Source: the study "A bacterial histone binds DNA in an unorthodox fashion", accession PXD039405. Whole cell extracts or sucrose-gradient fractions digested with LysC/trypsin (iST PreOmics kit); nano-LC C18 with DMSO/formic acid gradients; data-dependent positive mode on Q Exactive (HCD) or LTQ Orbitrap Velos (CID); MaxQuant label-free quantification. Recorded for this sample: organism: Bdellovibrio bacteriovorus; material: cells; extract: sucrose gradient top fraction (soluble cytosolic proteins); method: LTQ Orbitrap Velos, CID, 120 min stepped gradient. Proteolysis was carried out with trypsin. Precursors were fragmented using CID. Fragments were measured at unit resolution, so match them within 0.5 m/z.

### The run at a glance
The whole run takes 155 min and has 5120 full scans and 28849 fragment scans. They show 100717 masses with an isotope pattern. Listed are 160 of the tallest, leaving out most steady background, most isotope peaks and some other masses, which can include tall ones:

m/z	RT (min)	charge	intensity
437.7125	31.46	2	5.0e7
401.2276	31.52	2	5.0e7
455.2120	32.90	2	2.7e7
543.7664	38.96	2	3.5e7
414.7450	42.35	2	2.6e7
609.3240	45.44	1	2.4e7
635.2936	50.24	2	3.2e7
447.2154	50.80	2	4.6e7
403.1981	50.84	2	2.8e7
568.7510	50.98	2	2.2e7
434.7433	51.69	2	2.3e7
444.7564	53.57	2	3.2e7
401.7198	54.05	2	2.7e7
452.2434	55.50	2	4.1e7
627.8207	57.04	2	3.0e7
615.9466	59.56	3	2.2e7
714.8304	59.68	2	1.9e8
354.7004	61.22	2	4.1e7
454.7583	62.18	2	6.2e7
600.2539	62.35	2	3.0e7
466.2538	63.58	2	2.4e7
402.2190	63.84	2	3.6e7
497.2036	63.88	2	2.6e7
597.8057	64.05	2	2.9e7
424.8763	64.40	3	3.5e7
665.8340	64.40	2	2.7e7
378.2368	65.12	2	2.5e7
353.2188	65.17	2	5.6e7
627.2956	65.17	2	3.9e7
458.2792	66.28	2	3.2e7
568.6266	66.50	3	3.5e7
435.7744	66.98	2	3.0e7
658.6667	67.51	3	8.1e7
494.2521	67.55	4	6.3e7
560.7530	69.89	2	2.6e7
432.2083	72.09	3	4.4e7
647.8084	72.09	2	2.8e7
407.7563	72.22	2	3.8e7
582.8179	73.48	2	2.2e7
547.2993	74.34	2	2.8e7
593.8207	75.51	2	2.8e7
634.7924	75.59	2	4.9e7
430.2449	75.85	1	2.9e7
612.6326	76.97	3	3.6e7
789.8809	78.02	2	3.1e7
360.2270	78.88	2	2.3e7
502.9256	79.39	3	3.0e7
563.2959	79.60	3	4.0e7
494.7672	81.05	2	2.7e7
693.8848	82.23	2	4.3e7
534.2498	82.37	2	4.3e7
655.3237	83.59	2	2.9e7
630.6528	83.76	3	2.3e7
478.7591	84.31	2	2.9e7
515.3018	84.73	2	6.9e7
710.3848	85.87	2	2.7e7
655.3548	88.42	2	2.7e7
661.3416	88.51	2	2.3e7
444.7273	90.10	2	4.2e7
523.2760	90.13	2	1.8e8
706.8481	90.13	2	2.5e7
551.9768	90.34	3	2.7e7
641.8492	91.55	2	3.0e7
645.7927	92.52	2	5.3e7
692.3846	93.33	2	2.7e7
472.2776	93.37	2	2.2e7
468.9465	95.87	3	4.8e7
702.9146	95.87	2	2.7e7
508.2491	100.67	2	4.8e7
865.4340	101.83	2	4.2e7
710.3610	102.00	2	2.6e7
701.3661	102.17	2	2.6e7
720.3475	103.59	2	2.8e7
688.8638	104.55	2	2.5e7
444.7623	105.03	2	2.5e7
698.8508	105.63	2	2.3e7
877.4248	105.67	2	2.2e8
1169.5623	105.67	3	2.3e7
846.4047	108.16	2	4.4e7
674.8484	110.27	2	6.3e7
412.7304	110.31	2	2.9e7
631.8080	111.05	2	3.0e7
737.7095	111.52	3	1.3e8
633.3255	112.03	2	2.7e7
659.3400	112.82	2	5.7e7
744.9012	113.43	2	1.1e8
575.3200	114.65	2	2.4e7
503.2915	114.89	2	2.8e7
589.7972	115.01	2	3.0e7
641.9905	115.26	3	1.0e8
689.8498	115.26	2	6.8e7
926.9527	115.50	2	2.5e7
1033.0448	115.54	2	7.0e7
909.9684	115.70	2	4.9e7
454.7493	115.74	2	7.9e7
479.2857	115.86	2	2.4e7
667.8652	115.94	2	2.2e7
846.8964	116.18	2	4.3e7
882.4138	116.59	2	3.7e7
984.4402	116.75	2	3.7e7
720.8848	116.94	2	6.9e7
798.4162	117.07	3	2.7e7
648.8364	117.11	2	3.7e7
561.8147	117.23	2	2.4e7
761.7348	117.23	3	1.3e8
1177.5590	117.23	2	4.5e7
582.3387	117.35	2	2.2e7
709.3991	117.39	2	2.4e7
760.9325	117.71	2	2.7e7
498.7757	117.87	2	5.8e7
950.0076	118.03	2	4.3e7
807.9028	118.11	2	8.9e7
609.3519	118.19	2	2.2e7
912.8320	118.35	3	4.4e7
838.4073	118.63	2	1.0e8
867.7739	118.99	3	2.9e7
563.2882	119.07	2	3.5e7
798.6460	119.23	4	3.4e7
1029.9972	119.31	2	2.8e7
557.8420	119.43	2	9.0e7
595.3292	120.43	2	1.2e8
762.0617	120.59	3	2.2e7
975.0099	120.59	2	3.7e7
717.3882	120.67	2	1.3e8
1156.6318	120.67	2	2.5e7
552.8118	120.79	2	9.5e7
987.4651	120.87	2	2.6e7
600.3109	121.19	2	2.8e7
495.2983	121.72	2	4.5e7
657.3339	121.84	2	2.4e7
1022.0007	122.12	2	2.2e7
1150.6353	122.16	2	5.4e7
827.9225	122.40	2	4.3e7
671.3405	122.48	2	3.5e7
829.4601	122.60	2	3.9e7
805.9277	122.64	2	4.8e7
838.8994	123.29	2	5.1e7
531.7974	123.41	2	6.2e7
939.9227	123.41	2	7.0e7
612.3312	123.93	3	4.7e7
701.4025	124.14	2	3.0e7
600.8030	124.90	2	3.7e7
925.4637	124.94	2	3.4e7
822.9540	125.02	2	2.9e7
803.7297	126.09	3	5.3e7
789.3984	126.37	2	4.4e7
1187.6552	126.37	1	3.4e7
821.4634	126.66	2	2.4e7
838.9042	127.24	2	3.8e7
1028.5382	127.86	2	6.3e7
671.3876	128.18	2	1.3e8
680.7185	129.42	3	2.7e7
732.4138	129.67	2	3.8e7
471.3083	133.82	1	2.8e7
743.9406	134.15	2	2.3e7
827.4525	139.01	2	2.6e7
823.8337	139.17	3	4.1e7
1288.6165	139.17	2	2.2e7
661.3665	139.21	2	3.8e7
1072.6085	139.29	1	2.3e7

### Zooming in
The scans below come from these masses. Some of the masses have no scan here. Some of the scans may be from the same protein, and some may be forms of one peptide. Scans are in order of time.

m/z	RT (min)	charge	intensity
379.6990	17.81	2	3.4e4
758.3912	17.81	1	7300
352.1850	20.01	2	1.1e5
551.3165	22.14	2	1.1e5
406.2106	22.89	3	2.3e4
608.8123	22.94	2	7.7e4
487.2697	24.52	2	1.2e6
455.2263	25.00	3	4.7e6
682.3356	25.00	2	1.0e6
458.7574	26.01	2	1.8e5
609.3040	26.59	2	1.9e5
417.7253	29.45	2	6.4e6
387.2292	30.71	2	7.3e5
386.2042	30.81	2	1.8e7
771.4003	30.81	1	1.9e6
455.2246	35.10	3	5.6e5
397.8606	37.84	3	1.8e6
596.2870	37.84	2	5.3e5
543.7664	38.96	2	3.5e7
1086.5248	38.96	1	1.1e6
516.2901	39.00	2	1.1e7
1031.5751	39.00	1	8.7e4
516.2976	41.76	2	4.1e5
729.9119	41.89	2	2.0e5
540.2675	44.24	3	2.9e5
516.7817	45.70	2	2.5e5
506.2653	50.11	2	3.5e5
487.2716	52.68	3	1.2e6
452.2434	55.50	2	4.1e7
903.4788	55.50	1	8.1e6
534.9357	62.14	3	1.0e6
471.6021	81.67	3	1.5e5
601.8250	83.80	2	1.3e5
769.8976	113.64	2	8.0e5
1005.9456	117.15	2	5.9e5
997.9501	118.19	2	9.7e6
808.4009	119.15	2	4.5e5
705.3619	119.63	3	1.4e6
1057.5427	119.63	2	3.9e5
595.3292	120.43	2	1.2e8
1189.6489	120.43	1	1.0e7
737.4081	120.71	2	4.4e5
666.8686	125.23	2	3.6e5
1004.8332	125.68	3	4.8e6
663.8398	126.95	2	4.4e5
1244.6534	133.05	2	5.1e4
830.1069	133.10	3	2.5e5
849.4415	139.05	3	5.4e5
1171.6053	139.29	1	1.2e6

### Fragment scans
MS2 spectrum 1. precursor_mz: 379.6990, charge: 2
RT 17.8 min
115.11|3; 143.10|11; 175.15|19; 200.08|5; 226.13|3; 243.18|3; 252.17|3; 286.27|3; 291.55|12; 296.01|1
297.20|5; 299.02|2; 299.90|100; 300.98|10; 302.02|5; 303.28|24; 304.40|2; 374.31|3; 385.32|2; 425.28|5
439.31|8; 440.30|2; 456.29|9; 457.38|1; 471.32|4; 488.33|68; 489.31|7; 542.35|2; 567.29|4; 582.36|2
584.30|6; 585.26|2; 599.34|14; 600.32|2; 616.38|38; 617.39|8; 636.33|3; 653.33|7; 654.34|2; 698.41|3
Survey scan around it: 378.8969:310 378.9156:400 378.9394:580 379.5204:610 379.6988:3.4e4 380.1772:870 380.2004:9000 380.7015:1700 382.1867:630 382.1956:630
Sequence: AAQNAQR (confidence 99%)
Peak annotations: [(488.33, "y4"), (616.38, "y5"), (303.28, "y2"), (175.15, "y1"), (599.34, "y5-NH3"), (143.10, "b2"), (456.29, "b5"), (617.39, "y5 13C"), (439.31, "b5-NH3"), (489.31, "y4 13C"), (584.30, "b6"), (471.32, "y4-NH3"), (567.29, "b6-NH3"), (243.18, "a3"), (286.27, "y2-NH3"), (115.11, "a2"), (374.31, "y3"), (600.32, "y5-NH3 13C"), (585.26, "b6 13C"), (385.32, "b4"), (440.30, "b5-NH3 13C"), (457.38, "b5 13C")]

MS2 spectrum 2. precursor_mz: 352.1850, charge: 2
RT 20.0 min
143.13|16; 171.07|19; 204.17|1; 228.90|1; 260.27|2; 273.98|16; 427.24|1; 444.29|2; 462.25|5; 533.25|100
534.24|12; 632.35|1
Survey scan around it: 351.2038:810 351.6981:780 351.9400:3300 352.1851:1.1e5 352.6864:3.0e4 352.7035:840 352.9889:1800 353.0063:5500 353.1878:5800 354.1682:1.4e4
Sequence: AVAEEGK (confidence 99%)
Peak annotations: [(533.25, "y5"), (171.07, "b2"), (143.13, "a2"), (534.24, "y5 13C"), (462.25, "y4"), (444.29, "y4-H2O"), (204.17, "y2"), (632.35, "y6")]

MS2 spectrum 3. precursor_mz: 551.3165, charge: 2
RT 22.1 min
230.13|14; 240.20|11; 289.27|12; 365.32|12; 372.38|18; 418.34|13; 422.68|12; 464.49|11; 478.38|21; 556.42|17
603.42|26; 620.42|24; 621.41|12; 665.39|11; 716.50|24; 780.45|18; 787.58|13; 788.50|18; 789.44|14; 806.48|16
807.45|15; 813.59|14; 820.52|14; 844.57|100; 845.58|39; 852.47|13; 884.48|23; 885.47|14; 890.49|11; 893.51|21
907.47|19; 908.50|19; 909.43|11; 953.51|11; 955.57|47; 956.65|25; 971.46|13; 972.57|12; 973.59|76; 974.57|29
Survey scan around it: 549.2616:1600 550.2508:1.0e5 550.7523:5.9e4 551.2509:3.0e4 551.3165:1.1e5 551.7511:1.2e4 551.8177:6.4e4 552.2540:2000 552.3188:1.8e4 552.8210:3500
Sequence: KEGALK[Carbamidomethyl]EAAK (confidence 75%); or another sequence or form (confidence 25%)
Peak annotations: [(844.57, "y8"), (973.59, "y9"), (955.57, "b9"), (845.58, "y8 13C"), (974.57, "y9 13C"), (603.42, "y5"), (956.65, "b9 13C"), (716.50, "y6"), (884.48, "b8"), (478.38, "b9 2+ or y9-H2O 2+"), (813.59, "b7"), (885.47, "b8 13C"), (230.13, "a2"), (787.58, "y7"), (418.34, "y4"), (289.27, "y3"), (240.20, "b2-H2O")]

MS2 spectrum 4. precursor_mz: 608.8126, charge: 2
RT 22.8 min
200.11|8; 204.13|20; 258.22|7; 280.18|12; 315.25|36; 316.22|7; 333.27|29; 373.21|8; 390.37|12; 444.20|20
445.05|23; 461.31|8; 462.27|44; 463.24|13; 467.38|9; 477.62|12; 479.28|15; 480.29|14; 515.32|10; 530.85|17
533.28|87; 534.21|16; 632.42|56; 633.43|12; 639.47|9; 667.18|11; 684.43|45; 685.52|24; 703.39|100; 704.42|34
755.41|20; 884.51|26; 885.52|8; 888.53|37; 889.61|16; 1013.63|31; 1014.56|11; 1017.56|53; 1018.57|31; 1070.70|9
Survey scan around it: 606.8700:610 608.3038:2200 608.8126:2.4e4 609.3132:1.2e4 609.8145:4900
Compared with scan 2, this peptide measures about 513.26 Da heavier. Shared peaks include scan 2's y2, y4, y5 and y6. Shifted by that mass: that scan's b2 to 684.43 (b6 here).
Sequence: AQEK[Carbamidomethyl]AVAEEGK (confidence 75%); or another sequence or form (confidence 25%)
Peak annotations: [(703.39, "y7"), (533.28, "y5"), (632.42, "y6"), (1017.56, "y9"), (684.43, "b6"), (462.27, "y4"), (888.53, "y8"), (315.25, "y3-H2O"), (704.42, "y7 13C"), (1013.63, "b9"), (1018.57, "y9 13C"), (333.27, "y3"), (884.51, "b8"), (685.52, "b6 13C"), (445.05, "y8 2+"), (444.20, "y4-H2O"), (755.41, "b7"), (204.13, "y2"), (534.21, "y5 13C"), (889.61, "y8 13C"), (463.24, "y4 13C"), (633.43, "y6 13C"), (1014.56, "b9 13C"), (515.32, "y5-H2O"), (1070.70, "b10"), (885.52, "b8 13C"), (200.11, "b2"), (258.22, "y5-H2O 2+")]

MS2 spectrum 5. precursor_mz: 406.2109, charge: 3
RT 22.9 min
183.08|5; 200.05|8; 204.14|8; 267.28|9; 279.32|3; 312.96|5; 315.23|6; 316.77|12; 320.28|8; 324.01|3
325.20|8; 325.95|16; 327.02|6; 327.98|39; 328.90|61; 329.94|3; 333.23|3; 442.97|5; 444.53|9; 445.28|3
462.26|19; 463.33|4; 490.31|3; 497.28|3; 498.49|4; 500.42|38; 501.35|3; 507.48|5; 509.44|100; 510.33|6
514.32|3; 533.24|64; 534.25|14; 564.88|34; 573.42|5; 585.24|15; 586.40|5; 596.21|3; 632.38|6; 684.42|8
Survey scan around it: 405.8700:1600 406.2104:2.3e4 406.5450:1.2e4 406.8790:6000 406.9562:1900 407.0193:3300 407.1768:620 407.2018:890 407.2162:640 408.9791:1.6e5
Relative to scan 2, this peptide measures about 513.26 Da heavier. Shared peaks include scan 2's y2, y4, y5 and y6. Shifted by that mass: that scan's b2 to 684.42 (b6 here).
Sequence: AQEK[Carbamidomethyl]AVAEEGK (confidence 85%); or another sequence or form (confidence 15%)
Peak annotations: [(509.44, "y9 2+"), (533.24, "y5"), (328.90, "b3"), (500.42, "y9-H2O 2+"), (462.26, "y4"), (585.24, "b5"), (534.25, "y5 13C"), (316.77, "y6 2+"), (444.53, "y8 2+"), (267.28, "y5 2+"), (200.05, "b2"), (204.14, "y2"), (684.42, "b6"), (315.23, "y3-H2O"), (632.38, "y6"), (573.42, "y10 2+"), (586.40, "b5 13C"), (507.48, "b9 2+"), (183.08, "b2-NH3"), (442.97, "b8 2+"), (463.33, "y4 13C"), (497.28, "b4-NH3"), (333.23, "y3"), (514.32, "b4")]

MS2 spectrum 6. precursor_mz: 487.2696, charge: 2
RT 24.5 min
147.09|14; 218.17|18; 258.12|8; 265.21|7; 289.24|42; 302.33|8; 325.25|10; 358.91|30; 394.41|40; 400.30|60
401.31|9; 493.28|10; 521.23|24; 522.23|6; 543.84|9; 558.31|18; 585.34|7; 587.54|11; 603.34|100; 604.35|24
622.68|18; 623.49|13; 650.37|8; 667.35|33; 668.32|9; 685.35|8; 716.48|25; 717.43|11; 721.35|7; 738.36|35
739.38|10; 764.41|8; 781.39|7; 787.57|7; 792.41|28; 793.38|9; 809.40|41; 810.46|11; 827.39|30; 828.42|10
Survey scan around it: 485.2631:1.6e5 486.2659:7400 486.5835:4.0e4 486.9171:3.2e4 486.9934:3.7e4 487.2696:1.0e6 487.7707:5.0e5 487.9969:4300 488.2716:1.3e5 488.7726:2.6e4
Sequence: EGALK[Carbamidomethyl]EAAK (confidence 75%); or another sequence or form (confidence 25%)
Peak annotations: [(603.34, "y5"), (289.24, "y3"), (809.40, "b8-H2O"), (394.41, "y7 2+"), (738.36, "b7-H2O"), (667.35, "b6-H2O"), (358.91, "y6 2+"), (827.39, "b8"), (716.48, "y6"), (604.35, "y5 13C"), (218.17, "y2"), (147.09, "y1"), (717.43, "y6 13C"), (810.46, "b8-H2O 13C"), (828.42, "b8 13C"), (685.35, "b6"), (258.12, "b3"), (302.33, "y5 2+"), (787.57, "y7"), (585.34, "y5-H2O")]

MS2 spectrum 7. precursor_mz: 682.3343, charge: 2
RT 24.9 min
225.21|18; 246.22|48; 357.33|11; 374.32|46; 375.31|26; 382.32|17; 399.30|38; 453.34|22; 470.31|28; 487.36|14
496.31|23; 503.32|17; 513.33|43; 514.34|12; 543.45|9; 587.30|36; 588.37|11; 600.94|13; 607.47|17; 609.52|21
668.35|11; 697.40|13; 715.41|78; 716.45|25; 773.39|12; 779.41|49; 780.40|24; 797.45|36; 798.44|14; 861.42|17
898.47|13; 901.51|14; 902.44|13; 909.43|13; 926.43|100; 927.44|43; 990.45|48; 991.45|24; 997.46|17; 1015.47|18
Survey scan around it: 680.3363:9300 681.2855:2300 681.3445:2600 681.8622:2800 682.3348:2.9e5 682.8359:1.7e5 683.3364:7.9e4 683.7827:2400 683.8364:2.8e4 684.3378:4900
Sequence: RIEADM[Oxidation]EEARK (confidence 99%)
Peak annotations: [(779.41, "y6"), (990.45, "b8"), (374.32, "y3"), (399.30, "b3"), (470.31, "b4"), (991.45, "b8 13C"), (780.40, "y6 13C"), (453.34, "b4-NH3"), (609.52, "b10 2+"), (861.42, "b7"), (503.32, "y4"), (382.32, "b3-NH3"), (357.33, "y3-NH3")]

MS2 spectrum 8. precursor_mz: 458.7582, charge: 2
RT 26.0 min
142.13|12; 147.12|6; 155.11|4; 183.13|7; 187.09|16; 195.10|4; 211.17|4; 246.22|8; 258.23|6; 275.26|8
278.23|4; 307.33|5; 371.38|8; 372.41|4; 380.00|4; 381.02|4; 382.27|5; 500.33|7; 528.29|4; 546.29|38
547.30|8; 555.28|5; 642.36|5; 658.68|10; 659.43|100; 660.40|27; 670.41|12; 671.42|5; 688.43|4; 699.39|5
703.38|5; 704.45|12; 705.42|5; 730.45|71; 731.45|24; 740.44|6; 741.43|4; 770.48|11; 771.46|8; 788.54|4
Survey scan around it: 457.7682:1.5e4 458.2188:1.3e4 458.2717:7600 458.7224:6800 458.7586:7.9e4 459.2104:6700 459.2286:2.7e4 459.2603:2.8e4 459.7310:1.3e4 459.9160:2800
Sequence: EGALKEAAK (confidence 98%)
Peak annotations: [(659.43, "y6"), (730.45, "y7"), (546.29, "y5"), (660.40, "y6 13C"), (731.45, "y7 13C"), (187.09, "b2"), (770.48, "b8 or y8-NH3"), (547.30, "y5 13C"), (258.23, "b3"), (147.12, "y1"), (642.36, "y6-NH3"), (699.39, "b7"), (528.29, "y5-H2O")]

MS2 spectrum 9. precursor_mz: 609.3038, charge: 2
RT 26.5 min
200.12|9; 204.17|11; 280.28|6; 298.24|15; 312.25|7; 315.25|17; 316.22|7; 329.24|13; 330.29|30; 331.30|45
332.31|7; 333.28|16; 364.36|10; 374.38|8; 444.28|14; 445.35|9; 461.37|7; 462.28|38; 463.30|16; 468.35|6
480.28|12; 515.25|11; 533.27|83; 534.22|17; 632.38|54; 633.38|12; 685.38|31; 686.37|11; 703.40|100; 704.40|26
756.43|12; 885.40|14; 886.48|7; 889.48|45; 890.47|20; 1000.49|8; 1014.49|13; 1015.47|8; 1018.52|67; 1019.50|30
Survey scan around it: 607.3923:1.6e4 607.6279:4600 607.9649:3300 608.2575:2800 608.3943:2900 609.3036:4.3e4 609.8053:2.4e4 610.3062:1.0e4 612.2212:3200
Compared with scan 5, this peptide measures about 0.98 Da heavier. The peaks in common include scan 5's b2, b3, y2, y3, y4, y5 and y6.
Sequence: AQEK[Carboxymethyl]AVAEEGK (confidence 75%); or another sequence or form (confidence 25%)
Peak annotations: [(703.40, "y7"), (533.27, "y5"), (1018.52, "y9"), (632.38, "y6"), (889.48, "y8"), (462.28, "y4"), (685.38, "b6"), (1019.50, "y9 13C"), (704.40, "y7 13C"), (890.47, "y8 13C"), (315.25, "y3-H2O"), (534.22, "y5 13C"), (333.28, "y3"), (463.30, "y4 13C"), (885.40, "b8"), (444.28, "y4-H2O"), (1014.49, "b9"), (329.24, "b3"), (633.38, "y6 13C"), (756.43, "b7"), (515.25, "b4"), (204.17, "y2"), (200.12, "b2"), (1000.49, "y9-H2O"), (1015.47, "b9 13C"), (312.25, "b3-NH3"), (886.48, "b8 13C")]

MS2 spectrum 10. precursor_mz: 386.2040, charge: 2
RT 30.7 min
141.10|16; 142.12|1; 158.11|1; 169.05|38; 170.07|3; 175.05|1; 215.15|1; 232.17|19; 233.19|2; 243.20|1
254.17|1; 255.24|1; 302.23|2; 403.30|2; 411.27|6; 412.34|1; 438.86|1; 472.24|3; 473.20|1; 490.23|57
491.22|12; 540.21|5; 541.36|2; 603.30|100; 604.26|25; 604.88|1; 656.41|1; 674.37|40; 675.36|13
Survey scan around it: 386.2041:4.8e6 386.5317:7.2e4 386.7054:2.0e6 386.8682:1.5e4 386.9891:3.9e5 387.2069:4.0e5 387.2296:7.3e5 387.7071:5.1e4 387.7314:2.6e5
Sequence: PAIEEGR (confidence 99%)
Peak annotations: [(603.30, "y5"), (490.23, "y4"), (674.37, "y6"), (169.05, "b2"), (604.26, "y5 13C"), (232.17, "y2"), (141.10, "a2"), (675.36, "y6 13C"), (491.22, "y4 13C"), (411.27, "b4"), (540.21, "b5"), (472.24, "y4-H2O"), (541.36, "b5 13C"), (412.34, "b4 13C")]

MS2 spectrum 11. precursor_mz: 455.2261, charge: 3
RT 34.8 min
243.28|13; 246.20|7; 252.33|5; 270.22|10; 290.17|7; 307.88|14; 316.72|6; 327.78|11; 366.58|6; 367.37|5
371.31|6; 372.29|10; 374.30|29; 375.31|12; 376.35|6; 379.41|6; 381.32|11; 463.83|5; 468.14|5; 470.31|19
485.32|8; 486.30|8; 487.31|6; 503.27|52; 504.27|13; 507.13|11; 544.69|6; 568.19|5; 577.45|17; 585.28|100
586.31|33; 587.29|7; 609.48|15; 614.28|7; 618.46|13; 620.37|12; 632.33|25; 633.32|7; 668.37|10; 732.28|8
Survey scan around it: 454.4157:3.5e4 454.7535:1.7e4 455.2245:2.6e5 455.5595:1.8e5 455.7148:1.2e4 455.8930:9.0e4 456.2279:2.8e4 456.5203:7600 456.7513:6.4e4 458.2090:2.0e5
Same neutral mass as scan 7, at another charge, but 10 min later. The peaks in common include that scan's b4, b10 2+, y3 and y4.
Sequence: RIEADM[Oxidation]EEARK (confidence 99%)
Peak annotations: [(585.28, "b5"), (503.27, "y4"), (586.31, "b5 13C"), (374.30, "y3"), (632.33, "y5"), (470.31, "b4"), (609.48, "b10 2+"), (307.88, "y5-H2O 2+"), (504.27, "y4 13C"), (381.32, "y6-H2O 2+ or b3-H2O"), (270.22, "b2"), (485.32, "y4-H2O"), (732.28, "b6"), (633.32, "y5 13C"), (614.28, "y5-H2O"), (371.31, "a3"), (366.58, "b6 2+")]

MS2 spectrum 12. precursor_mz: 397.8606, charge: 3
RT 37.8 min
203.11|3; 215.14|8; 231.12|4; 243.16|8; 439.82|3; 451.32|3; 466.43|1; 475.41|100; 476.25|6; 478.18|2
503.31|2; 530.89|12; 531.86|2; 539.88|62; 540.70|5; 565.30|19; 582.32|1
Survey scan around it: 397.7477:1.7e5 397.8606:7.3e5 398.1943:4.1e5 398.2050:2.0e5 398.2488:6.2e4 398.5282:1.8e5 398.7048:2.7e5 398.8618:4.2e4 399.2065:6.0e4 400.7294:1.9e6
Sequence: IEADMEEARK (confidence 90%)
Peak annotations: [(475.41, "y8 2+"), (539.88, "y9 2+"), (530.89, "y9-H2O 2+"), (243.16, "b2"), (439.82, "y7 2+"), (503.31, "y4")]

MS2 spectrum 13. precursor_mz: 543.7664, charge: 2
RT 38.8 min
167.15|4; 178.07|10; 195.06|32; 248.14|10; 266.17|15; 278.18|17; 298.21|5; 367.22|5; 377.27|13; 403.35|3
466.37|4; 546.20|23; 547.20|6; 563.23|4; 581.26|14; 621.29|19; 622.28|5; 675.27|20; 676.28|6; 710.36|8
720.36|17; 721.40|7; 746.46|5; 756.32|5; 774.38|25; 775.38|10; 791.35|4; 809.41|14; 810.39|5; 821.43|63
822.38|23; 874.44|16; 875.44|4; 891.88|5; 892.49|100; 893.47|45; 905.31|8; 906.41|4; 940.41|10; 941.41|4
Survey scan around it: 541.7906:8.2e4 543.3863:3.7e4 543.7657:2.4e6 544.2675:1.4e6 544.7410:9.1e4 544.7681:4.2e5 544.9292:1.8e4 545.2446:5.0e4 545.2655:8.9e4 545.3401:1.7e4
Sequence: GHATVDEVMK (confidence 99%)
Peak annotations: [(892.49, "y8"), (821.43, "y7"), (893.47, "y8 13C"), (195.06, "b2"), (822.38, "y7 13C"), (621.29, "y5"), (720.36, "y6"), (278.18, "y2"), (874.44, "y8-H2O"), (266.17, "b3"), (809.41, "b8"), (581.26, "b6"), (377.27, "y3"), (940.41, "b9"), (248.14, "b3-H2O"), (178.07, "b2-NH3"), (710.36, "b7"), (721.40, "y6 13C"), (810.39, "b8 13C"), (367.22, "b4"), (622.28, "y5 13C"), (167.15, "a2"), (791.35, "b8-H2O"), (466.37, "b5"), (941.41, "b9 13C"), (563.23, "b6-H2O")]

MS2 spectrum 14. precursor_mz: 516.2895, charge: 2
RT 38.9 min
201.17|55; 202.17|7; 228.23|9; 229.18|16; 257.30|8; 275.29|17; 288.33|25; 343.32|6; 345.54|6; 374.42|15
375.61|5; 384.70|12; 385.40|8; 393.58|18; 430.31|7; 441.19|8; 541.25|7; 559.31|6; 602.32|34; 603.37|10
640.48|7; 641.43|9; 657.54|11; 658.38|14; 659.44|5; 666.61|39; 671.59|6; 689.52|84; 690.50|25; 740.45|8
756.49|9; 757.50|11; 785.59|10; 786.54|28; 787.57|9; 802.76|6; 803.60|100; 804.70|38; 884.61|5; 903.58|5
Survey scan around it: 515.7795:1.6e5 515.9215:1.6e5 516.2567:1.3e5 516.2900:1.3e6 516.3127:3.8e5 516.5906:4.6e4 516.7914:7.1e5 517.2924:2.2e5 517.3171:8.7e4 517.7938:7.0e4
Sequence: DLNSEVVKK (confidence 99%)
Peak annotations: [(803.60, "y7"), (689.52, "y6"), (201.17, "a2"), (804.70, "y7 13C"), (602.32, "y5"), (786.54, "y7-NH3"), (690.50, "y6 13C"), (275.29, "y2"), (229.18, "b2"), (374.42, "y3"), (658.38, "b6"), (757.50, "b7"), (603.37, "y5 13C"), (785.59, "y7-H2O"), (787.57, "y7-NH3 13C"), (641.43, "b6-NH3"), (257.30, "y2-H2O"), (740.45, "b7-NH3"), (640.48, "b6-H2O"), (541.25, "b5-H2O"), (430.31, "b4"), (671.59, "y6-H2O"), (345.54, "y6 2+"), (343.32, "b3"), (559.31, "b5"), (659.44, "b6 13C"), (375.61, "y3 13C")]

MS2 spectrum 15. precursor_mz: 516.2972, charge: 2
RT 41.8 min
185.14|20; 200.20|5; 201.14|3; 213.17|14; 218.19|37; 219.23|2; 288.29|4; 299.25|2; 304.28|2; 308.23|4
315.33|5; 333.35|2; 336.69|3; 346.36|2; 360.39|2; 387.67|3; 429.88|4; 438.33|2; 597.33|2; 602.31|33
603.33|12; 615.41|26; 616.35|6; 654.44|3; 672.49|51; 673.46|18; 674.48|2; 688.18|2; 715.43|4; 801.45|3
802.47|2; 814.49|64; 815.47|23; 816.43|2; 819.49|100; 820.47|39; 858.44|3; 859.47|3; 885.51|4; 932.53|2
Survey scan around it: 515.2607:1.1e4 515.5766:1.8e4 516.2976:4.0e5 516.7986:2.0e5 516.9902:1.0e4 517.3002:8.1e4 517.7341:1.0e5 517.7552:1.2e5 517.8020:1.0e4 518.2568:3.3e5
Sequence: VIFGPK[Carbamidomethyl]DAK (confidence 70%); or another sequence or form (confidence 30%)
Peak annotations: [(819.49, "y7"), (814.49, "b7"), (672.49, "y6"), (820.47, "y7 13C"), (218.19, "y2"), (615.41, "y5"), (815.47, "b7 13C"), (185.14, "a2"), (673.46, "y6 13C"), (213.17, "b2"), (616.35, "y5 13C"), (315.33, "y3-H2O"), (200.20, "y2-H2O"), (885.51, "b8"), (308.23, "y5 2+"), (654.44, "y6-H2O"), (336.69, "y6 2+"), (801.45, "y7-H2O"), (360.39, "b3"), (299.25, "y5-H2O 2+"), (597.33, "y5-H2O")]

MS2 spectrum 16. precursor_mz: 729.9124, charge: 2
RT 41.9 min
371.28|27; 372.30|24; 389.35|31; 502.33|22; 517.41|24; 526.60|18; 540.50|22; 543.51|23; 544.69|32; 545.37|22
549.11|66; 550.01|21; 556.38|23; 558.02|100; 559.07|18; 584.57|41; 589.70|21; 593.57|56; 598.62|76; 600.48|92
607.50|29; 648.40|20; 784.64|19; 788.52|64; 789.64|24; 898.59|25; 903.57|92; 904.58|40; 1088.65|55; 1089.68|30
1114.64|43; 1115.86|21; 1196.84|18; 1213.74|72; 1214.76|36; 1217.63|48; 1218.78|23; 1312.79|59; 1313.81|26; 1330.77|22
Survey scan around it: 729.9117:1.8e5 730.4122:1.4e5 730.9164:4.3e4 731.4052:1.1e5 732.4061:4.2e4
Sequence: KLEK[Carbamidomethyl]DLNSEVVK (confidence 75%); or another sequence or form (confidence 25%)
Peak annotations: [(558.02, "b9 2+"), (903.57, "y8"), (1213.74, "b10"), (788.52, "y7"), (1312.79, "b11"), (1088.65, "y9"), (1217.63, "y10"), (1114.64, "b9"), (904.58, "y8 13C"), (1214.76, "b10 13C"), (1089.68, "y9 13C"), (607.50, "b10 2+"), (371.28, "b3"), (898.59, "b7"), (789.64, "y7 13C"), (1218.78, "y10 13C"), (556.38, "b4"), (1330.77, "y11"), (784.64, "b6")]

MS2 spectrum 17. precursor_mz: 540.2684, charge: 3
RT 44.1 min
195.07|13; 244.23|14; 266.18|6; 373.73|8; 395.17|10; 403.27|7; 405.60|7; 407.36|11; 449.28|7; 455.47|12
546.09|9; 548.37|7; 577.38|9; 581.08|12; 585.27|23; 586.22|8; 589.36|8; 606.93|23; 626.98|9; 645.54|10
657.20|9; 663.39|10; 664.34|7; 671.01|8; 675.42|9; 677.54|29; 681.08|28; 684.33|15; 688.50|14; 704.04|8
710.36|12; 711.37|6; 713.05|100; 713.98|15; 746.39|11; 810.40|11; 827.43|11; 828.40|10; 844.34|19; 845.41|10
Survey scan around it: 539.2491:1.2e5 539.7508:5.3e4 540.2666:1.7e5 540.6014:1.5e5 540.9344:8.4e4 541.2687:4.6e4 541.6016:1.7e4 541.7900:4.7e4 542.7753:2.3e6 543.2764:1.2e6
Relative to scan 13, the neutral mass is about 532.27 Da heavier. Recurring here: that scan's b2, b3 and b7. Shifted by that mass: that scan's y2 to 810.40 (y6 here).
Sequence: GHATVDEVM[Oxidation]K[Carbamidomethyl]AYPK (confidence 75%); or another sequence or form (confidence 25%)
Peak annotations: [(713.05, "y12 2+"), (677.54, "y11 2+"), (606.93, "b11 2+"), (688.50, "b12 2+"), (244.23, "y2"), (195.07, "b2"), (710.36, "b7"), (455.47, "y7 2+"), (810.40, "y6"), (407.36, "y3"), (663.39, "y5"), (626.98, "y10 2+"), (577.38, "y9 2+"), (704.04, "y12-H2O 2+"), (266.18, "b3"), (711.37, "b7 13C")]

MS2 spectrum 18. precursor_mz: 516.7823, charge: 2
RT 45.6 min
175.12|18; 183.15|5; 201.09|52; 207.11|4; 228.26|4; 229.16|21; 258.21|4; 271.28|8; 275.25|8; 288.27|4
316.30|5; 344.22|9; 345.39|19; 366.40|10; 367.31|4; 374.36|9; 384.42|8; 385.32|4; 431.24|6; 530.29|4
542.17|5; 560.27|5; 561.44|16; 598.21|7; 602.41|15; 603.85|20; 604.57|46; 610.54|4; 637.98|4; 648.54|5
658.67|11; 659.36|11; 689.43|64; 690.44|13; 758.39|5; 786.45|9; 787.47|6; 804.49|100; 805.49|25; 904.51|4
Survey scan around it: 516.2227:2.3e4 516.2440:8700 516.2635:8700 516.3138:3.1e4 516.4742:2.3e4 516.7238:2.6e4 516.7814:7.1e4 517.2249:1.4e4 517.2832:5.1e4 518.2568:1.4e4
Compared with scan 14, this peptide measures about 0.99 Da heavier. Recurring here: scan 14's b2, y2, y3, y5, y6 and y6 2+.
Sequence: DLN[Deamidated]SEVVKK (confidence 99%)
Peak annotations: [(804.49, "y7"), (689.43, "y6"), (201.09, "a2"), (805.49, "y7 13C"), (229.16, "b2"), (345.39, "y6 2+"), (602.41, "y5"), (690.44, "y6 13C"), (659.36, "b6"), (344.22, "b3"), (374.36, "y3"), (786.45, "y7-H2O"), (275.25, "y2"), (431.24, "b4"), (758.39, "b7"), (316.30, "a3"), (560.27, "b5"), (542.17, "b5-H2O"), (258.21, "y2-NH3")]

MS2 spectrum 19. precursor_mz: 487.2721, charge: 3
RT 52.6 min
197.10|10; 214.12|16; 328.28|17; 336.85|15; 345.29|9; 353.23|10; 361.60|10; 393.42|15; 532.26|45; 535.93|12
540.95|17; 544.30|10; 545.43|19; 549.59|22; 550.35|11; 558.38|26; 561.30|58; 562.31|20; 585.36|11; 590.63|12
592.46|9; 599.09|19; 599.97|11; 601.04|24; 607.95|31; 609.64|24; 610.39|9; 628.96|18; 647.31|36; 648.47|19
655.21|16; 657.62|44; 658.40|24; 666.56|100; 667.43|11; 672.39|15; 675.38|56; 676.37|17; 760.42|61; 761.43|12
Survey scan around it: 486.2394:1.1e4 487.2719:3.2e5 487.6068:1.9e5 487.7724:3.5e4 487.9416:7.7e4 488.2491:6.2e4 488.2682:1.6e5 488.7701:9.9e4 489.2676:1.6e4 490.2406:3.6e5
Sequence: KLEK[Carboxymethyl]DLNSEVVK (confidence 70%); or another sequence or form (confidence 30%)
Peak annotations: [(666.56, "y11 2+"), (561.30, "y5"), (675.38, "y6"), (657.62, "b11 2+"), (607.95, "b10 2+"), (558.38, "b9 2+"), (562.31, "y5 13C"), (545.43, "y9 2+"), (676.37, "y6 13C"), (214.12, "a2"), (336.85, "b5 2+"), (672.39, "b5"), (393.42, "b6 2+"), (544.30, "y5-NH3"), (353.23, "b3-H2O"), (345.29, "y3")]

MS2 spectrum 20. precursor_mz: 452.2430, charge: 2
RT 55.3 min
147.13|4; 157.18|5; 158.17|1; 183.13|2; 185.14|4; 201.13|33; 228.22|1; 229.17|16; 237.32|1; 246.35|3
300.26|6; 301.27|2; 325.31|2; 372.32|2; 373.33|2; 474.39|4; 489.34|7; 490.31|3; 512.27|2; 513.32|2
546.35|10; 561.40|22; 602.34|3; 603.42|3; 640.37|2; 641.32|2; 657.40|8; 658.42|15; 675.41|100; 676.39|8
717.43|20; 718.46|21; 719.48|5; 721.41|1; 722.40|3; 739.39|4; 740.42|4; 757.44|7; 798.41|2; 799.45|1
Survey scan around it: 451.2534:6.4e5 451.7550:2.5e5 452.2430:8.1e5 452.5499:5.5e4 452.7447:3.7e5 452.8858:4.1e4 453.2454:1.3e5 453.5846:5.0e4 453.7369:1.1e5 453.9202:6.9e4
Against scan 14, this peptide measures about 128.09 Da lighter. The peaks in common include that scan's b2 and b7. Moved by the same mass: scan 14's y2 to 147.13 (y1 here), y3 to 246.35 (y2 here), y5 to 474.39 (y4 here), y6 to 561.40 (y5 here), y7 to 675.41 (y6 here).
Sequence: DLNSEVVK (confidence 99%)
Peak annotations: [(675.41, "y6"), (201.13, "a2"), (561.40, "y5"), (229.17, "b2"), (658.42, "b6 or y6-NH3"), (676.39, "y6 13C"), (657.40, "y6-H2O"), (757.44, "b7"), (740.42, "b7-NH3"), (739.39, "b7-H2O"), (147.13, "y1"), (474.39, "y4"), (246.35, "y2"), (640.37, "b6-H2O")]

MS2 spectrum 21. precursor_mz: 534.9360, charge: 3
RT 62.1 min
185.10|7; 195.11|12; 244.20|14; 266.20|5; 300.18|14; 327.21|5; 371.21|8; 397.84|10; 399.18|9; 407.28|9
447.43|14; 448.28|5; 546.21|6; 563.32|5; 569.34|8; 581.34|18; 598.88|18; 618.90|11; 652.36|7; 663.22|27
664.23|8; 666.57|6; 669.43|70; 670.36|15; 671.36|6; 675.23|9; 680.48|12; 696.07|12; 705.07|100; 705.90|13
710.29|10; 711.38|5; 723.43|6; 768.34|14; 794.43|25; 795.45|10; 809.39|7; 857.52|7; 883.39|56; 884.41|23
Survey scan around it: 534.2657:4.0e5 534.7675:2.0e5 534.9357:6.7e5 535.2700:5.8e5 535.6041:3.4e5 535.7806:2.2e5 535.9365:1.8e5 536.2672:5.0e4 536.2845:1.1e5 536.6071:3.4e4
Against scan 13, the neutral mass is about 516.27 Da heavier. Recurring here: scan 13's b2, b3, b6, b7 and b8. Shifted by that mass: scan 13's y2 to 794.43 (y6 here).
Sequence: GHATVDEVMK[Carbamidomethyl]AYPK (confidence 75%); or another sequence or form (confidence 25%)
Peak annotations: [(705.07, "y12 2+"), (669.43, "y11 2+"), (794.43, "y6"), (581.34, "b6"), (598.88, "b11 2+"), (244.20, "y2"), (447.43, "y7 2+"), (696.07, "y12-H2O 2+"), (680.48, "b12 2+"), (195.11, "b2"), (618.90, "y10 2+"), (710.29, "b7"), (397.84, "y6 2+"), (795.45, "y6 13C"), (407.28, "y3"), (569.34, "y9 2+"), (809.39, "b8"), (711.38, "b7 13C"), (266.20, "b3")]

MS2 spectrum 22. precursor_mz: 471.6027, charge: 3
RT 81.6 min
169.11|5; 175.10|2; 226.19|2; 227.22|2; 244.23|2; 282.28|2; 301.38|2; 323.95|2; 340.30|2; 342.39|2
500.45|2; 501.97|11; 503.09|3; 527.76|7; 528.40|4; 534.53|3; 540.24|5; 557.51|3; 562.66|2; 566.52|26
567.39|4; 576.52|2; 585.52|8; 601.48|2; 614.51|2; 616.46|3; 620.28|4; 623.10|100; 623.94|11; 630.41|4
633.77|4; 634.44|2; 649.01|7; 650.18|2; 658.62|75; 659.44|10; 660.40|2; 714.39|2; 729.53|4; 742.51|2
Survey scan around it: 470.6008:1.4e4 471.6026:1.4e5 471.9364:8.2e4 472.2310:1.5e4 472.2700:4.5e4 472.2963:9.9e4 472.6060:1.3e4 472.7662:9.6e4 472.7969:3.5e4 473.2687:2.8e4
Sequence: PAIEEGRVIFGPK (confidence 99%)
Peak annotations: [(623.10, "y11 2+"), (658.62, "y12 2+"), (566.52, "y10 2+"), (501.97, "y9 2+"), (585.52, "b11 2+"), (169.11, "b2"), (540.24, "b5"), (633.77, "b12 2+"), (301.38, "y3")]

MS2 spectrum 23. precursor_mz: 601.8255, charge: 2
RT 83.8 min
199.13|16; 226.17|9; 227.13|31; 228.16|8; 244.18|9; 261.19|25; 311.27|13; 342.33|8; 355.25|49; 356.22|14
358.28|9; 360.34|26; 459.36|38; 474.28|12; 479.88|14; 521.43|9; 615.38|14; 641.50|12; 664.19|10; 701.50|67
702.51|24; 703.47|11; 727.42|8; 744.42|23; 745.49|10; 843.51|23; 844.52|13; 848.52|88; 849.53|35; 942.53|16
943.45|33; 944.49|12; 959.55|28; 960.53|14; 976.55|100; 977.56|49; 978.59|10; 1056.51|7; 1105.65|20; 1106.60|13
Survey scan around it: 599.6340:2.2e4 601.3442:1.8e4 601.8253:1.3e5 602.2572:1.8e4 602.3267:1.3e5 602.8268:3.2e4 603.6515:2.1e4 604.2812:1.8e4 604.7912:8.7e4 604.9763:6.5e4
Sequence: PEQFIEVVNK (confidence 99%)
Peak annotations: [(976.55, "y8"), (848.52, "y7"), (701.50, "y6"), (977.56, "y8 13C"), (355.25, "b3"), (459.36, "y4"), (849.53, "y7 13C"), (227.13, "b2"), (959.55, "y8-NH3"), (360.34, "y3"), (261.19, "y2"), (702.51, "y6 13C"), (843.51, "b7"), (744.42, "b6"), (1105.65, "y9"), (942.53, "b8"), (199.13, "a2"), (615.38, "b5"), (479.88, "y8-H2O 2+"), (356.22, "b3 13C"), (960.53, "y8-NH3 13C"), (844.52, "b7 13C"), (1106.60, "y9 13C"), (474.28, "a4"), (745.49, "b6 13C"), (244.18, "y2-NH3"), (727.42, "b6-NH3"), (1056.51, "b9")]

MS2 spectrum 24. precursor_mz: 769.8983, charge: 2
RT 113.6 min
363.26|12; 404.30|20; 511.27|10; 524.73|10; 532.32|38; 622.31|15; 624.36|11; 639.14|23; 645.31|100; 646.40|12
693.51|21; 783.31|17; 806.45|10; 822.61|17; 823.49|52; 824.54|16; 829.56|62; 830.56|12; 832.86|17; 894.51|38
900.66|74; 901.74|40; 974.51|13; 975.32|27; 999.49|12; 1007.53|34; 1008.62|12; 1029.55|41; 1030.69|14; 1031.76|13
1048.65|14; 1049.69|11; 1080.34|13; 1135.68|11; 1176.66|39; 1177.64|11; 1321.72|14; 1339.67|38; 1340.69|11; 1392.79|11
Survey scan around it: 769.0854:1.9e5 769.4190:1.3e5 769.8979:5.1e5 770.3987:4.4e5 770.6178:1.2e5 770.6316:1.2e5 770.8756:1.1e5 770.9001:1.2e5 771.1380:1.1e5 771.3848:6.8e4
Sequence: AQYFEAIALQDAAK (confidence 99%)
Peak annotations: [(645.31, "y6"), (900.66, "y9"), (829.56, "y8"), (823.49, "b7"), (1029.55, "y10"), (901.74, "y9 13C"), (1176.66, "y11"), (532.32, "y5"), (894.51, "b8"), (1339.67, "y12"), (1007.53, "b9"), (404.30, "y4"), (824.54, "b7 13C"), (622.31, "b5-NH3"), (1030.69, "y10 13C"), (1321.72, "b12"), (1008.62, "b9 13C"), (363.26, "b3"), (830.56, "y8 13C"), (646.40, "y6 13C"), (1340.69, "y12 13C"), (1392.79, "b13"), (1177.64, "y11 13C"), (1135.68, "b10"), (806.45, "b7-NH3")]

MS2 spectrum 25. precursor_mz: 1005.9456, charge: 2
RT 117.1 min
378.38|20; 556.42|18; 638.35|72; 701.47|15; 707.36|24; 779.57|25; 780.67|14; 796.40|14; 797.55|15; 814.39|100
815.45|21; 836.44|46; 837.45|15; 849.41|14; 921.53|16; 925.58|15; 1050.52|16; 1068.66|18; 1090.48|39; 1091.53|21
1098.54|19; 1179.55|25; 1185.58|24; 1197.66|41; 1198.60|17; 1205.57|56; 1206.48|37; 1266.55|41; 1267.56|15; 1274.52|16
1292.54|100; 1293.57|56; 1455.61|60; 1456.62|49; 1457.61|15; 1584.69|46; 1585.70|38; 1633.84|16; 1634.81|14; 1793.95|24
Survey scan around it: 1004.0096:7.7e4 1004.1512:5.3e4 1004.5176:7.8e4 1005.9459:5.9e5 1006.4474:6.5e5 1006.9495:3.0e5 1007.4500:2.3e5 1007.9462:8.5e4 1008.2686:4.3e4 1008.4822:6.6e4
Sequence: VTIIEYSDFEC[Carbamidomethyl]PYC[Carbamidomethyl]SK (confidence 99%)
Peak annotations: [(814.39, "y6"), (1292.54, "y10"), (1455.61, "y11"), (1205.57, "y9"), (1293.57, "y10 13C"), (1456.62, "y11 13C"), (1584.69, "y12"), (1197.66, "b10"), (1090.48, "y8"), (1585.70, "y12 13C"), (1206.48, "y9 13C"), (1179.55, "b10-H2O"), (815.45, "y6 13C"), (1091.53, "y8 13C"), (1068.66, "b9"), (556.42, "b5"), (1198.60, "b10 13C"), (921.53, "b8"), (1274.52, "y10-H2O"), (1050.52, "b9-H2O"), (701.47, "b6-H2O"), (796.40, "y6-H2O"), (849.41, "y13 2+")]

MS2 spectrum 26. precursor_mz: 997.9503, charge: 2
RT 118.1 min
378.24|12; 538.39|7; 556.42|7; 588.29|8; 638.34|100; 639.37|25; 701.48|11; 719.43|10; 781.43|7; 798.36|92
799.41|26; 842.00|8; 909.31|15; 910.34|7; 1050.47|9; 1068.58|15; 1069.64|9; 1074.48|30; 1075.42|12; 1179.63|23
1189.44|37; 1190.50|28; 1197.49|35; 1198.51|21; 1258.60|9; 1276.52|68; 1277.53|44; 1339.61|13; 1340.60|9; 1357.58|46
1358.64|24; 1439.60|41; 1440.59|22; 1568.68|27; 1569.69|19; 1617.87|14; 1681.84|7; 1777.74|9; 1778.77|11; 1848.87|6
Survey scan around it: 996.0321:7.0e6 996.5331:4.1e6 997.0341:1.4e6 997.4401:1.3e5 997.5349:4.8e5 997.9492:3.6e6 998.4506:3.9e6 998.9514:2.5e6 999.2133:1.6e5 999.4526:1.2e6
Sequence: VTIIEYSDFEC[Carbamidomethyl]PYC[Carbamidomethyl]AK (confidence 99%)
Peak annotations: [(638.34, "y5"), (798.36, "y6"), (1276.52, "y10"), (1357.58, "b11"), (1277.53, "y10 13C"), (1439.60, "y11"), (1189.44, "y9"), (1197.49, "b10"), (1074.48, "y8"), (1190.50, "y9 13C"), (1568.68, "y12"), (799.41, "y6 13C"), (639.37, "y5 13C"), (1358.64, "b11 13C"), (1179.63, "b10-H2O"), (1440.59, "y11 13C"), (1198.51, "b10 13C"), (1569.69, "y12 13C"), (1068.58, "b9"), (909.31, "y7-H2O"), (1617.87, "b13"), (1339.61, "b11-H2O"), (1075.42, "y8 13C"), (378.24, "y3"), (701.48, "b6-H2O"), (1778.77, "b14 13C"), (719.43, "b6"), (1340.60, "b11-H2O 13C"), (1050.47, "b9-H2O"), (1069.64, "b9 13C"), (1777.74, "b14"), (1258.60, "y10-H2O"), (538.39, "b5-H2O"), (1681.84, "y13"), (781.43, "y6-NH3"), (556.42, "b5"), (1848.87, "b15")]

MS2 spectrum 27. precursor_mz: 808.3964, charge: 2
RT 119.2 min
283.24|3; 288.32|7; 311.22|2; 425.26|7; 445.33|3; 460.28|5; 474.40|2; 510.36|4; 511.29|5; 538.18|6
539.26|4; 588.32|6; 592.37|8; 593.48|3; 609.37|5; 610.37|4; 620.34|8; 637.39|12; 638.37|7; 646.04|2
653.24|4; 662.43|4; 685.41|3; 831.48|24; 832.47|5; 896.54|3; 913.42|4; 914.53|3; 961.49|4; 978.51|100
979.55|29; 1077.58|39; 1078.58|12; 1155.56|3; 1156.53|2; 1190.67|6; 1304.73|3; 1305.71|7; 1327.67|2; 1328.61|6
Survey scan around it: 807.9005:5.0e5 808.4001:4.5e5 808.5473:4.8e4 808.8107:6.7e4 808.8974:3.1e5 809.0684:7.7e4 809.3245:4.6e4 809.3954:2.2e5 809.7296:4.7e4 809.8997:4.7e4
Sequence: FYNLVFENQGDLR selected as M+1 (confidence 70%); or FYN[Deamidated]LVFENQGDLR (confidence 15%)
Peak annotations (first sequence): [(978.51, "y8"), (1077.58, "y9"), (979.55, "y8 13C"), (831.48, "y7"), (637.39, "b5"), (1078.58, "y9 13C"), (620.34, "b5-NH3"), (425.26, "b3"), (288.32, "y2"), (538.18, "b4"), (588.32, "y5"), (1190.67, "y10"), (832.47, "y7 13C"), (460.28, "y4"), (609.37, "a5"), (913.42, "b7"), (510.36, "a4"), (961.49, "y8-NH3"), (283.24, "a2"), (685.41, "y6-NH3"), (896.54, "b7-NH3"), (1304.73, "y11"), (1155.56, "b9"), (914.53, "b7 13C"), (311.22, "b2"), (1327.67, "b11"), (1156.53, "b9 13C")]

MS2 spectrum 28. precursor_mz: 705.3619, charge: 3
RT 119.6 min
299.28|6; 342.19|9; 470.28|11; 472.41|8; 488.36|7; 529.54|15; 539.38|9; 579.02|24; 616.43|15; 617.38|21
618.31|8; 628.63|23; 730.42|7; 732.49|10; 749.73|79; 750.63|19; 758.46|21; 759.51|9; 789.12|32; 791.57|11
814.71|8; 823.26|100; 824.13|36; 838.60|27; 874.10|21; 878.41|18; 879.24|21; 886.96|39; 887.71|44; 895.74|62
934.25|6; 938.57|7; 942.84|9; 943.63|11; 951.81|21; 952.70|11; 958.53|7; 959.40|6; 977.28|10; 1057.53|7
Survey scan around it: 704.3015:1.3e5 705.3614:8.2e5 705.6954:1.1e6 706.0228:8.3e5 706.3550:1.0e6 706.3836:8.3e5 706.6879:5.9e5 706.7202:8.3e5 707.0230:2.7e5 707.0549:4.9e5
Sequence: DPEQFIEVVNK[Carbamidomethyl]AAQNAQR (confidence 90%)
Peak annotations: [(823.26, "y14 2+"), (749.73, "y13 2+"), (886.96, "y15 2+"), (579.02, "y10 2+"), (628.63, "y11 2+"), (617.38, "b5"), (951.81, "y16 2+"), (758.46, "y7"), (529.54, "y9 2+ or b9 2+"), (616.43, "y5"), (470.28, "b4"), (943.63, "y8"), (759.51, "y7 13C"), (342.19, "b3"), (618.31, "b5 13C"), (472.41, "y8 2+"), (488.36, "y4"), (730.42, "b6"), (958.53, "b8")]

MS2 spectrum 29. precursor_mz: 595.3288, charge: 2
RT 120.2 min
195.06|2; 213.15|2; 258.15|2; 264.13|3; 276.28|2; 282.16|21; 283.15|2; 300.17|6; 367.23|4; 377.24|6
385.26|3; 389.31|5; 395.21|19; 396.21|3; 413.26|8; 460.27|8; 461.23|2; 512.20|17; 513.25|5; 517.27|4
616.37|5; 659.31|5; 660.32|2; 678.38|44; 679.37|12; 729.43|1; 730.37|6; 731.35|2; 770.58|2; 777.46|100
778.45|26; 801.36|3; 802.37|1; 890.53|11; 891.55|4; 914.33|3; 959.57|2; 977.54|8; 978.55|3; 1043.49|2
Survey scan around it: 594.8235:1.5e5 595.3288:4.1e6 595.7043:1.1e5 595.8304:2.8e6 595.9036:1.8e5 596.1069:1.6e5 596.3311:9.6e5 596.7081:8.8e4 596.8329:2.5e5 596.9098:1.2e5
Sequence: DPSIVFAAIEK (confidence 99%)
Peak annotations: [(777.46, "y7"), (678.38, "y6"), (778.45, "y7 13C"), (282.16, "b3-H2O"), (395.21, "b4-H2O"), (512.20, "b5"), (679.37, "y6 13C"), (890.53, "y8"), (977.54, "y9"), (460.27, "y4"), (413.26, "b4"), (300.17, "b3"), (730.37, "b7"), (659.31, "b6"), (891.55, "y8 13C"), (801.36, "b8"), (978.55, "y9 13C"), (385.26, "a4"), (959.57, "y9-H2O"), (731.35, "b7 13C"), (195.06, "b2-H2O"), (213.15, "b2"), (258.15, "y2-H2O"), (461.23, "y4 13C"), (1043.49, "b10"), (802.37, "b8 13C")]

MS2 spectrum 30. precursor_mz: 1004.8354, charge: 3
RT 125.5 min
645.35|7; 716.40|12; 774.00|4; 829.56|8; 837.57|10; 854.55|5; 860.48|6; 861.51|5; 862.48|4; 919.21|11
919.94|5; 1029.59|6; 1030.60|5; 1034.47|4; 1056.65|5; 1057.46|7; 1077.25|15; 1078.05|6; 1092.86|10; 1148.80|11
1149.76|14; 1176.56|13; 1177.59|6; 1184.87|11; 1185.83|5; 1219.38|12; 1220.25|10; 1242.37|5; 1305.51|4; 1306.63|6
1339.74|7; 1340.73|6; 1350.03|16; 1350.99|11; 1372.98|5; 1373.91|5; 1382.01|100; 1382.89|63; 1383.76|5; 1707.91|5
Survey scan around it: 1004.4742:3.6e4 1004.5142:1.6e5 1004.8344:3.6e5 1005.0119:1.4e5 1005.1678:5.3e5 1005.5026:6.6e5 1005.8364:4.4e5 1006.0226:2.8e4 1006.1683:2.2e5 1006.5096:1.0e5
Against scan 24, this peptide measures about 1473.70 Da heavier. Recurring here: that scan's y6, y8, y10, y11 and y12.
Sequence: HLPLDFHPMAM[Oxidation]PAAQYFEAIALQDAAK (confidence 55%); or HLPLDFHPM[Oxidation]AMPAAQYFEAIALQDAAK (confidence 30%)
Peak annotations (first sequence): [(1382.01, "y25 2+"), (1077.25, "y20 2+"), (1176.56, "y11"), (1219.38, "y22 2+"), (716.40, "y7"), (919.21, "b16 2+ or y17-NH3 2+"), (1184.87, "b21 2+"), (1148.80, "b20 2+"), (837.57, "b15 2+"), (1092.86, "b19 2+"), (829.56, "y8"), (1339.74, "y12"), (645.35, "y6"), (860.48, "b7"), (1029.59, "y10"), (1177.59, "y11 13C"), (1306.63, "b11"), (1340.73, "y12 13C"), (1030.60, "y10 13C")]

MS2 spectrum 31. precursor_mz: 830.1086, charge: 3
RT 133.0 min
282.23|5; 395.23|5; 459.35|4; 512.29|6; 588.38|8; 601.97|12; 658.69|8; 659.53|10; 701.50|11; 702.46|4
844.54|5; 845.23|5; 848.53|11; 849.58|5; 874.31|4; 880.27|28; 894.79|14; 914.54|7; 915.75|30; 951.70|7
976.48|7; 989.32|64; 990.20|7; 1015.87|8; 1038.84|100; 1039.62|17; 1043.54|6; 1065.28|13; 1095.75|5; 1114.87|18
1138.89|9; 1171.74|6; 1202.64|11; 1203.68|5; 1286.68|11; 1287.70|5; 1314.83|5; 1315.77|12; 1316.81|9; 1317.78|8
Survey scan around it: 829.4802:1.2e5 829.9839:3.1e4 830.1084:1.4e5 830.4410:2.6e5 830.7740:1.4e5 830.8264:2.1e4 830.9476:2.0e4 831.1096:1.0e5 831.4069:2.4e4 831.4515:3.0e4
Relative to scan 23, the neutral mass is about 1285.67 Da heavier. Shared peaks include scan 23's y4, y6, y7 and y8.
Sequence: DPSIVFAAIEKDPEQFIEVVNK (confidence 99%)
Peak annotations: [(1038.84, "y18 2+"), (989.32, "y17 2+"), (915.75, "y16 2+"), (880.27, "y15 2+"), (1114.87, "b20 2+"), (894.79, "b16 2+"), (1065.28, "b19 2+"), (601.97, "y10 2+"), (1202.64, "y10"), (848.53, "y7"), (1286.68, "b12"), (701.50, "y6"), (659.53, "y11 2+"), (1138.89, "y20 2+"), (1015.87, "b18 2+"), (588.38, "y5"), (976.48, "y8"), (914.54, "b9"), (512.29, "b5"), (1043.54, "b10"), (844.54, "y14 2+"), (1203.68, "y10 13C"), (849.58, "y7 13C"), (395.23, "b4-H2O"), (1287.70, "b12 13C"), (282.23, "b3-H2O"), (459.35, "y4")]

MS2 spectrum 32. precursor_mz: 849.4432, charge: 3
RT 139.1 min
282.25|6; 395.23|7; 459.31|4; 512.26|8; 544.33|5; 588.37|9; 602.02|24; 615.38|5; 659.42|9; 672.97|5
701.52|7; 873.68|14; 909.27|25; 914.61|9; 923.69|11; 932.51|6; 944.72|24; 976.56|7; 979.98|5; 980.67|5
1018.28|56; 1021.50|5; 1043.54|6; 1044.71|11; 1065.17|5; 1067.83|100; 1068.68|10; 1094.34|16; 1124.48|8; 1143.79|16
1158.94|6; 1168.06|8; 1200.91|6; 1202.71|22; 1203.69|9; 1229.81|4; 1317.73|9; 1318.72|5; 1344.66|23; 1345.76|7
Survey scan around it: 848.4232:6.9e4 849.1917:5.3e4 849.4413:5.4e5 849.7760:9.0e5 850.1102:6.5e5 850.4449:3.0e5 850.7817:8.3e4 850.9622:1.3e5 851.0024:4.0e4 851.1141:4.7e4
Compared with scan 31, the neutral mass is about 58.00 Da heavier. Shared peaks include that scan's b5, b10, y4, y5, y6, y8, y10 and y10 2+. Moved by the same mass, divided by the ion's charge: scan 31's b12 to 1344.66, b16 2+ to 923.69, b18 2+ to 1044.71, b19 2+ to 1094.34, b20 2+ to 1143.79.
Sequence: DPSIVFAAIEK[Carboxymethyl]DPEQFIEVVNK (confidence 75%); or another sequence or form (confidence 25%)
Peak annotations: [(1067.83, "y18 2+"), (1018.28, "y17 2+"), (909.27, "y15 2+"), (944.72, "y16 2+"), (602.02, "y10 2+"), (1344.66, "b12"), (1202.71, "y10"), (1143.79, "b20 2+"), (1094.34, "b19 2+"), (873.68, "y14 2+"), (923.69, "b16 2+"), (1044.71, "b18 2+"), (1203.69, "y10 13C"), (588.37, "y5"), (659.42, "b6 or y11 2+"), (914.61, "b9 or b16-H2O 2+"), (1317.73, "y11"), (1124.48, "y19 2+"), (512.26, "b5"), (976.56, "y8"), (701.52, "y6"), (1345.76, "b12 13C"), (395.23, "b4-H2O"), (1043.54, "b10"), (282.25, "b3-H2O"), (1200.91, "b21 2+"), (979.98, "b17 2+"), (672.97, "b12 2+"), (615.38, "b11 2+"), (1318.72, "y11 13C"), (459.31, "y4"), (1229.81, "b11")]

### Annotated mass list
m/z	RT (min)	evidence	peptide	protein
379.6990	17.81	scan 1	AAQNAQR	Disulfide interchange protein (Q6MPQ8)
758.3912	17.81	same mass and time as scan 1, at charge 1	AAQNAQR	Disulfide interchange protein (Q6MPQ8)
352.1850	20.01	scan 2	AVAEEGK	Disulfide interchange protein (Q6MPQ8)
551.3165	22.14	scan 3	KEGALK[Carbamidomethyl]EAAK (uncertain)	Disulfide interchange protein (Q6MPQ8), if the peptide is right
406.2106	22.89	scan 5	AQEK[Carbamidomethyl]AVAEEGK	Disulfide interchange protein (Q6MPQ8)
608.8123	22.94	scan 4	AQEK[Carbamidomethyl]AVAEEGK (uncertain)	Disulfide interchange protein (Q6MPQ8), if the peptide is right
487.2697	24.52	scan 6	EGALK[Carbamidomethyl]EAAK (uncertain)	Disulfide interchange protein (Q6MPQ8), if the peptide is right
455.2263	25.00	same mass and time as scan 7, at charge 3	RIEADM[Oxidation]EEARK	Disulfide interchange protein (Q6MPQ8)
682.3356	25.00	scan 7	RIEADM[Oxidation]EEARK	Disulfide interchange protein (Q6MPQ8)
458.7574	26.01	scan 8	EGALKEAAK	Disulfide interchange protein (Q6MPQ8)
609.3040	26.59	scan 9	AQEK[Carboxymethyl]AVAEEGK (uncertain)	Disulfide interchange protein (Q6MPQ8), if the peptide is right
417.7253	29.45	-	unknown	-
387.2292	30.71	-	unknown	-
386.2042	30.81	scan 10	PAIEEGR	Disulfide interchange protein (Q6MPQ8)
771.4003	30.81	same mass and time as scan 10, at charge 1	PAIEEGR	Disulfide interchange protein (Q6MPQ8)
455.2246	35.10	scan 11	RIEADM[Oxidation]EEARK	Disulfide interchange protein (Q6MPQ8)
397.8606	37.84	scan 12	IEADMEEARK	Disulfide interchange protein (Q6MPQ8)
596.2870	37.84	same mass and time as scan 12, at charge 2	IEADMEEARK	Disulfide interchange protein (Q6MPQ8)
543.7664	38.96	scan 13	GHATVDEVMK	Disulfide interchange protein (Q6MPQ8)
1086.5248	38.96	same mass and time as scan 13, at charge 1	GHATVDEVMK	Disulfide interchange protein (Q6MPQ8)
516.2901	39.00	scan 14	DLNSEVVKK	Disulfide interchange protein (Q6MPQ8)
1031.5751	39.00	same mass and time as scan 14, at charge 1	DLNSEVVKK	Disulfide interchange protein (Q6MPQ8)
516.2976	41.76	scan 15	VIFGPK[Carbamidomethyl]DAK (uncertain)	Disulfide interchange protein (Q6MPQ8), if the peptide is right
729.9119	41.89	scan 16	KLEK[Carbamidomethyl]DLNSEVVK (uncertain)	Disulfide interchange protein (Q6MPQ8), if the peptide is right
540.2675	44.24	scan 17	GHATVDEVM[Oxidation]K[Carbamidomethyl]AYPK (uncertain)	Disulfide interchange protein (Q6MPQ8), if the peptide is right
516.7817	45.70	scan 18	DLN[Deamidated]SEVVKK	Disulfide interchange protein (Q6MPQ8)
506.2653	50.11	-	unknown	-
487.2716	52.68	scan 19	KLEK[Carboxymethyl]DLNSEVVK (uncertain)	Disulfide interchange protein (Q6MPQ8), if the peptide is right
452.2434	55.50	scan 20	DLNSEVVK	Disulfide interchange protein (Q6MPQ8)
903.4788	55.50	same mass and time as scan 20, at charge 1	DLNSEVVK	Disulfide interchange protein (Q6MPQ8)
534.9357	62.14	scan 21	GHATVDEVMK[Carbamidomethyl]AYPK (uncertain)	Disulfide interchange protein (Q6MPQ8), if the peptide is right
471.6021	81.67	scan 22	PAIEEGRVIFGPK	Disulfide interchange protein (Q6MPQ8)
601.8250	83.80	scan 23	PEQFIEVVNK	Disulfide interchange protein (Q6MPQ8)
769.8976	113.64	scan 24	AQYFEAIALQDAAK	Disulfide interchange protein (Q6MPQ8)
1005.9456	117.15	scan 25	VTIIEYSDFEC[Carbamidomethyl]PYC[Carbamidomethyl]SK	a variant or close relative of Disulfide interchange protein (Q6MPQ8)
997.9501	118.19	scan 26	VTIIEYSDFEC[Carbamidomethyl]PYC[Carbamidomethyl]AK	Disulfide interchange protein (Q6MPQ8)
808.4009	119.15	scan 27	FYNLVFENQGDLR selected as M+1 (modification uncertain)	Disulfide interchange protein (Q6MPQ8)
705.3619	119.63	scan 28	DPEQFIEVVNK[Carbamidomethyl]AAQNAQR	Disulfide interchange protein (Q6MPQ8)
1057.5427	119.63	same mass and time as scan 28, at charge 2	DPEQFIEVVNK[Carbamidomethyl]AAQNAQR	Disulfide interchange protein (Q6MPQ8)
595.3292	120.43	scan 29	DPSIVFAAIEK	Disulfide interchange protein (Q6MPQ8)
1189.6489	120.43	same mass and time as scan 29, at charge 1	DPSIVFAAIEK	Disulfide interchange protein (Q6MPQ8)
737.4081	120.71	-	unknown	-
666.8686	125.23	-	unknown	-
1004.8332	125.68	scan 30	HLPLDFHPMAM[Oxidation]PAAQYFEAIALQDAAK (site uncertain)	Disulfide interchange protein (Q6MPQ8)
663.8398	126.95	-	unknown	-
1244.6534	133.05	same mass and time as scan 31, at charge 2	DPSIVFAAIEKDPEQFIEVVNK	Disulfide interchange protein (Q6MPQ8)
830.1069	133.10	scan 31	DPSIVFAAIEKDPEQFIEVVNK	Disulfide interchange protein (Q6MPQ8)
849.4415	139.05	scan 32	DPSIVFAAIEK[Carboxymethyl]DPEQFIEVVNK (uncertain)	Disulfide interchange protein (Q6MPQ8), if the peptide is right
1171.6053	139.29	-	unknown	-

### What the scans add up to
- Scans 1, 2, 5, 7, 8, 10, 11, 12, 13, 14, 18, 20, 22, 23, 24, 25, 26, 27, 28, 29, 30 and 31: 20 peptides of Disulfide interchange protein (Bd0789, Q6MPQ8) or of its close relatives. Scans 3, 4, 6, 9, 15, 16, 17, 19, 21 and 32 may belong here too.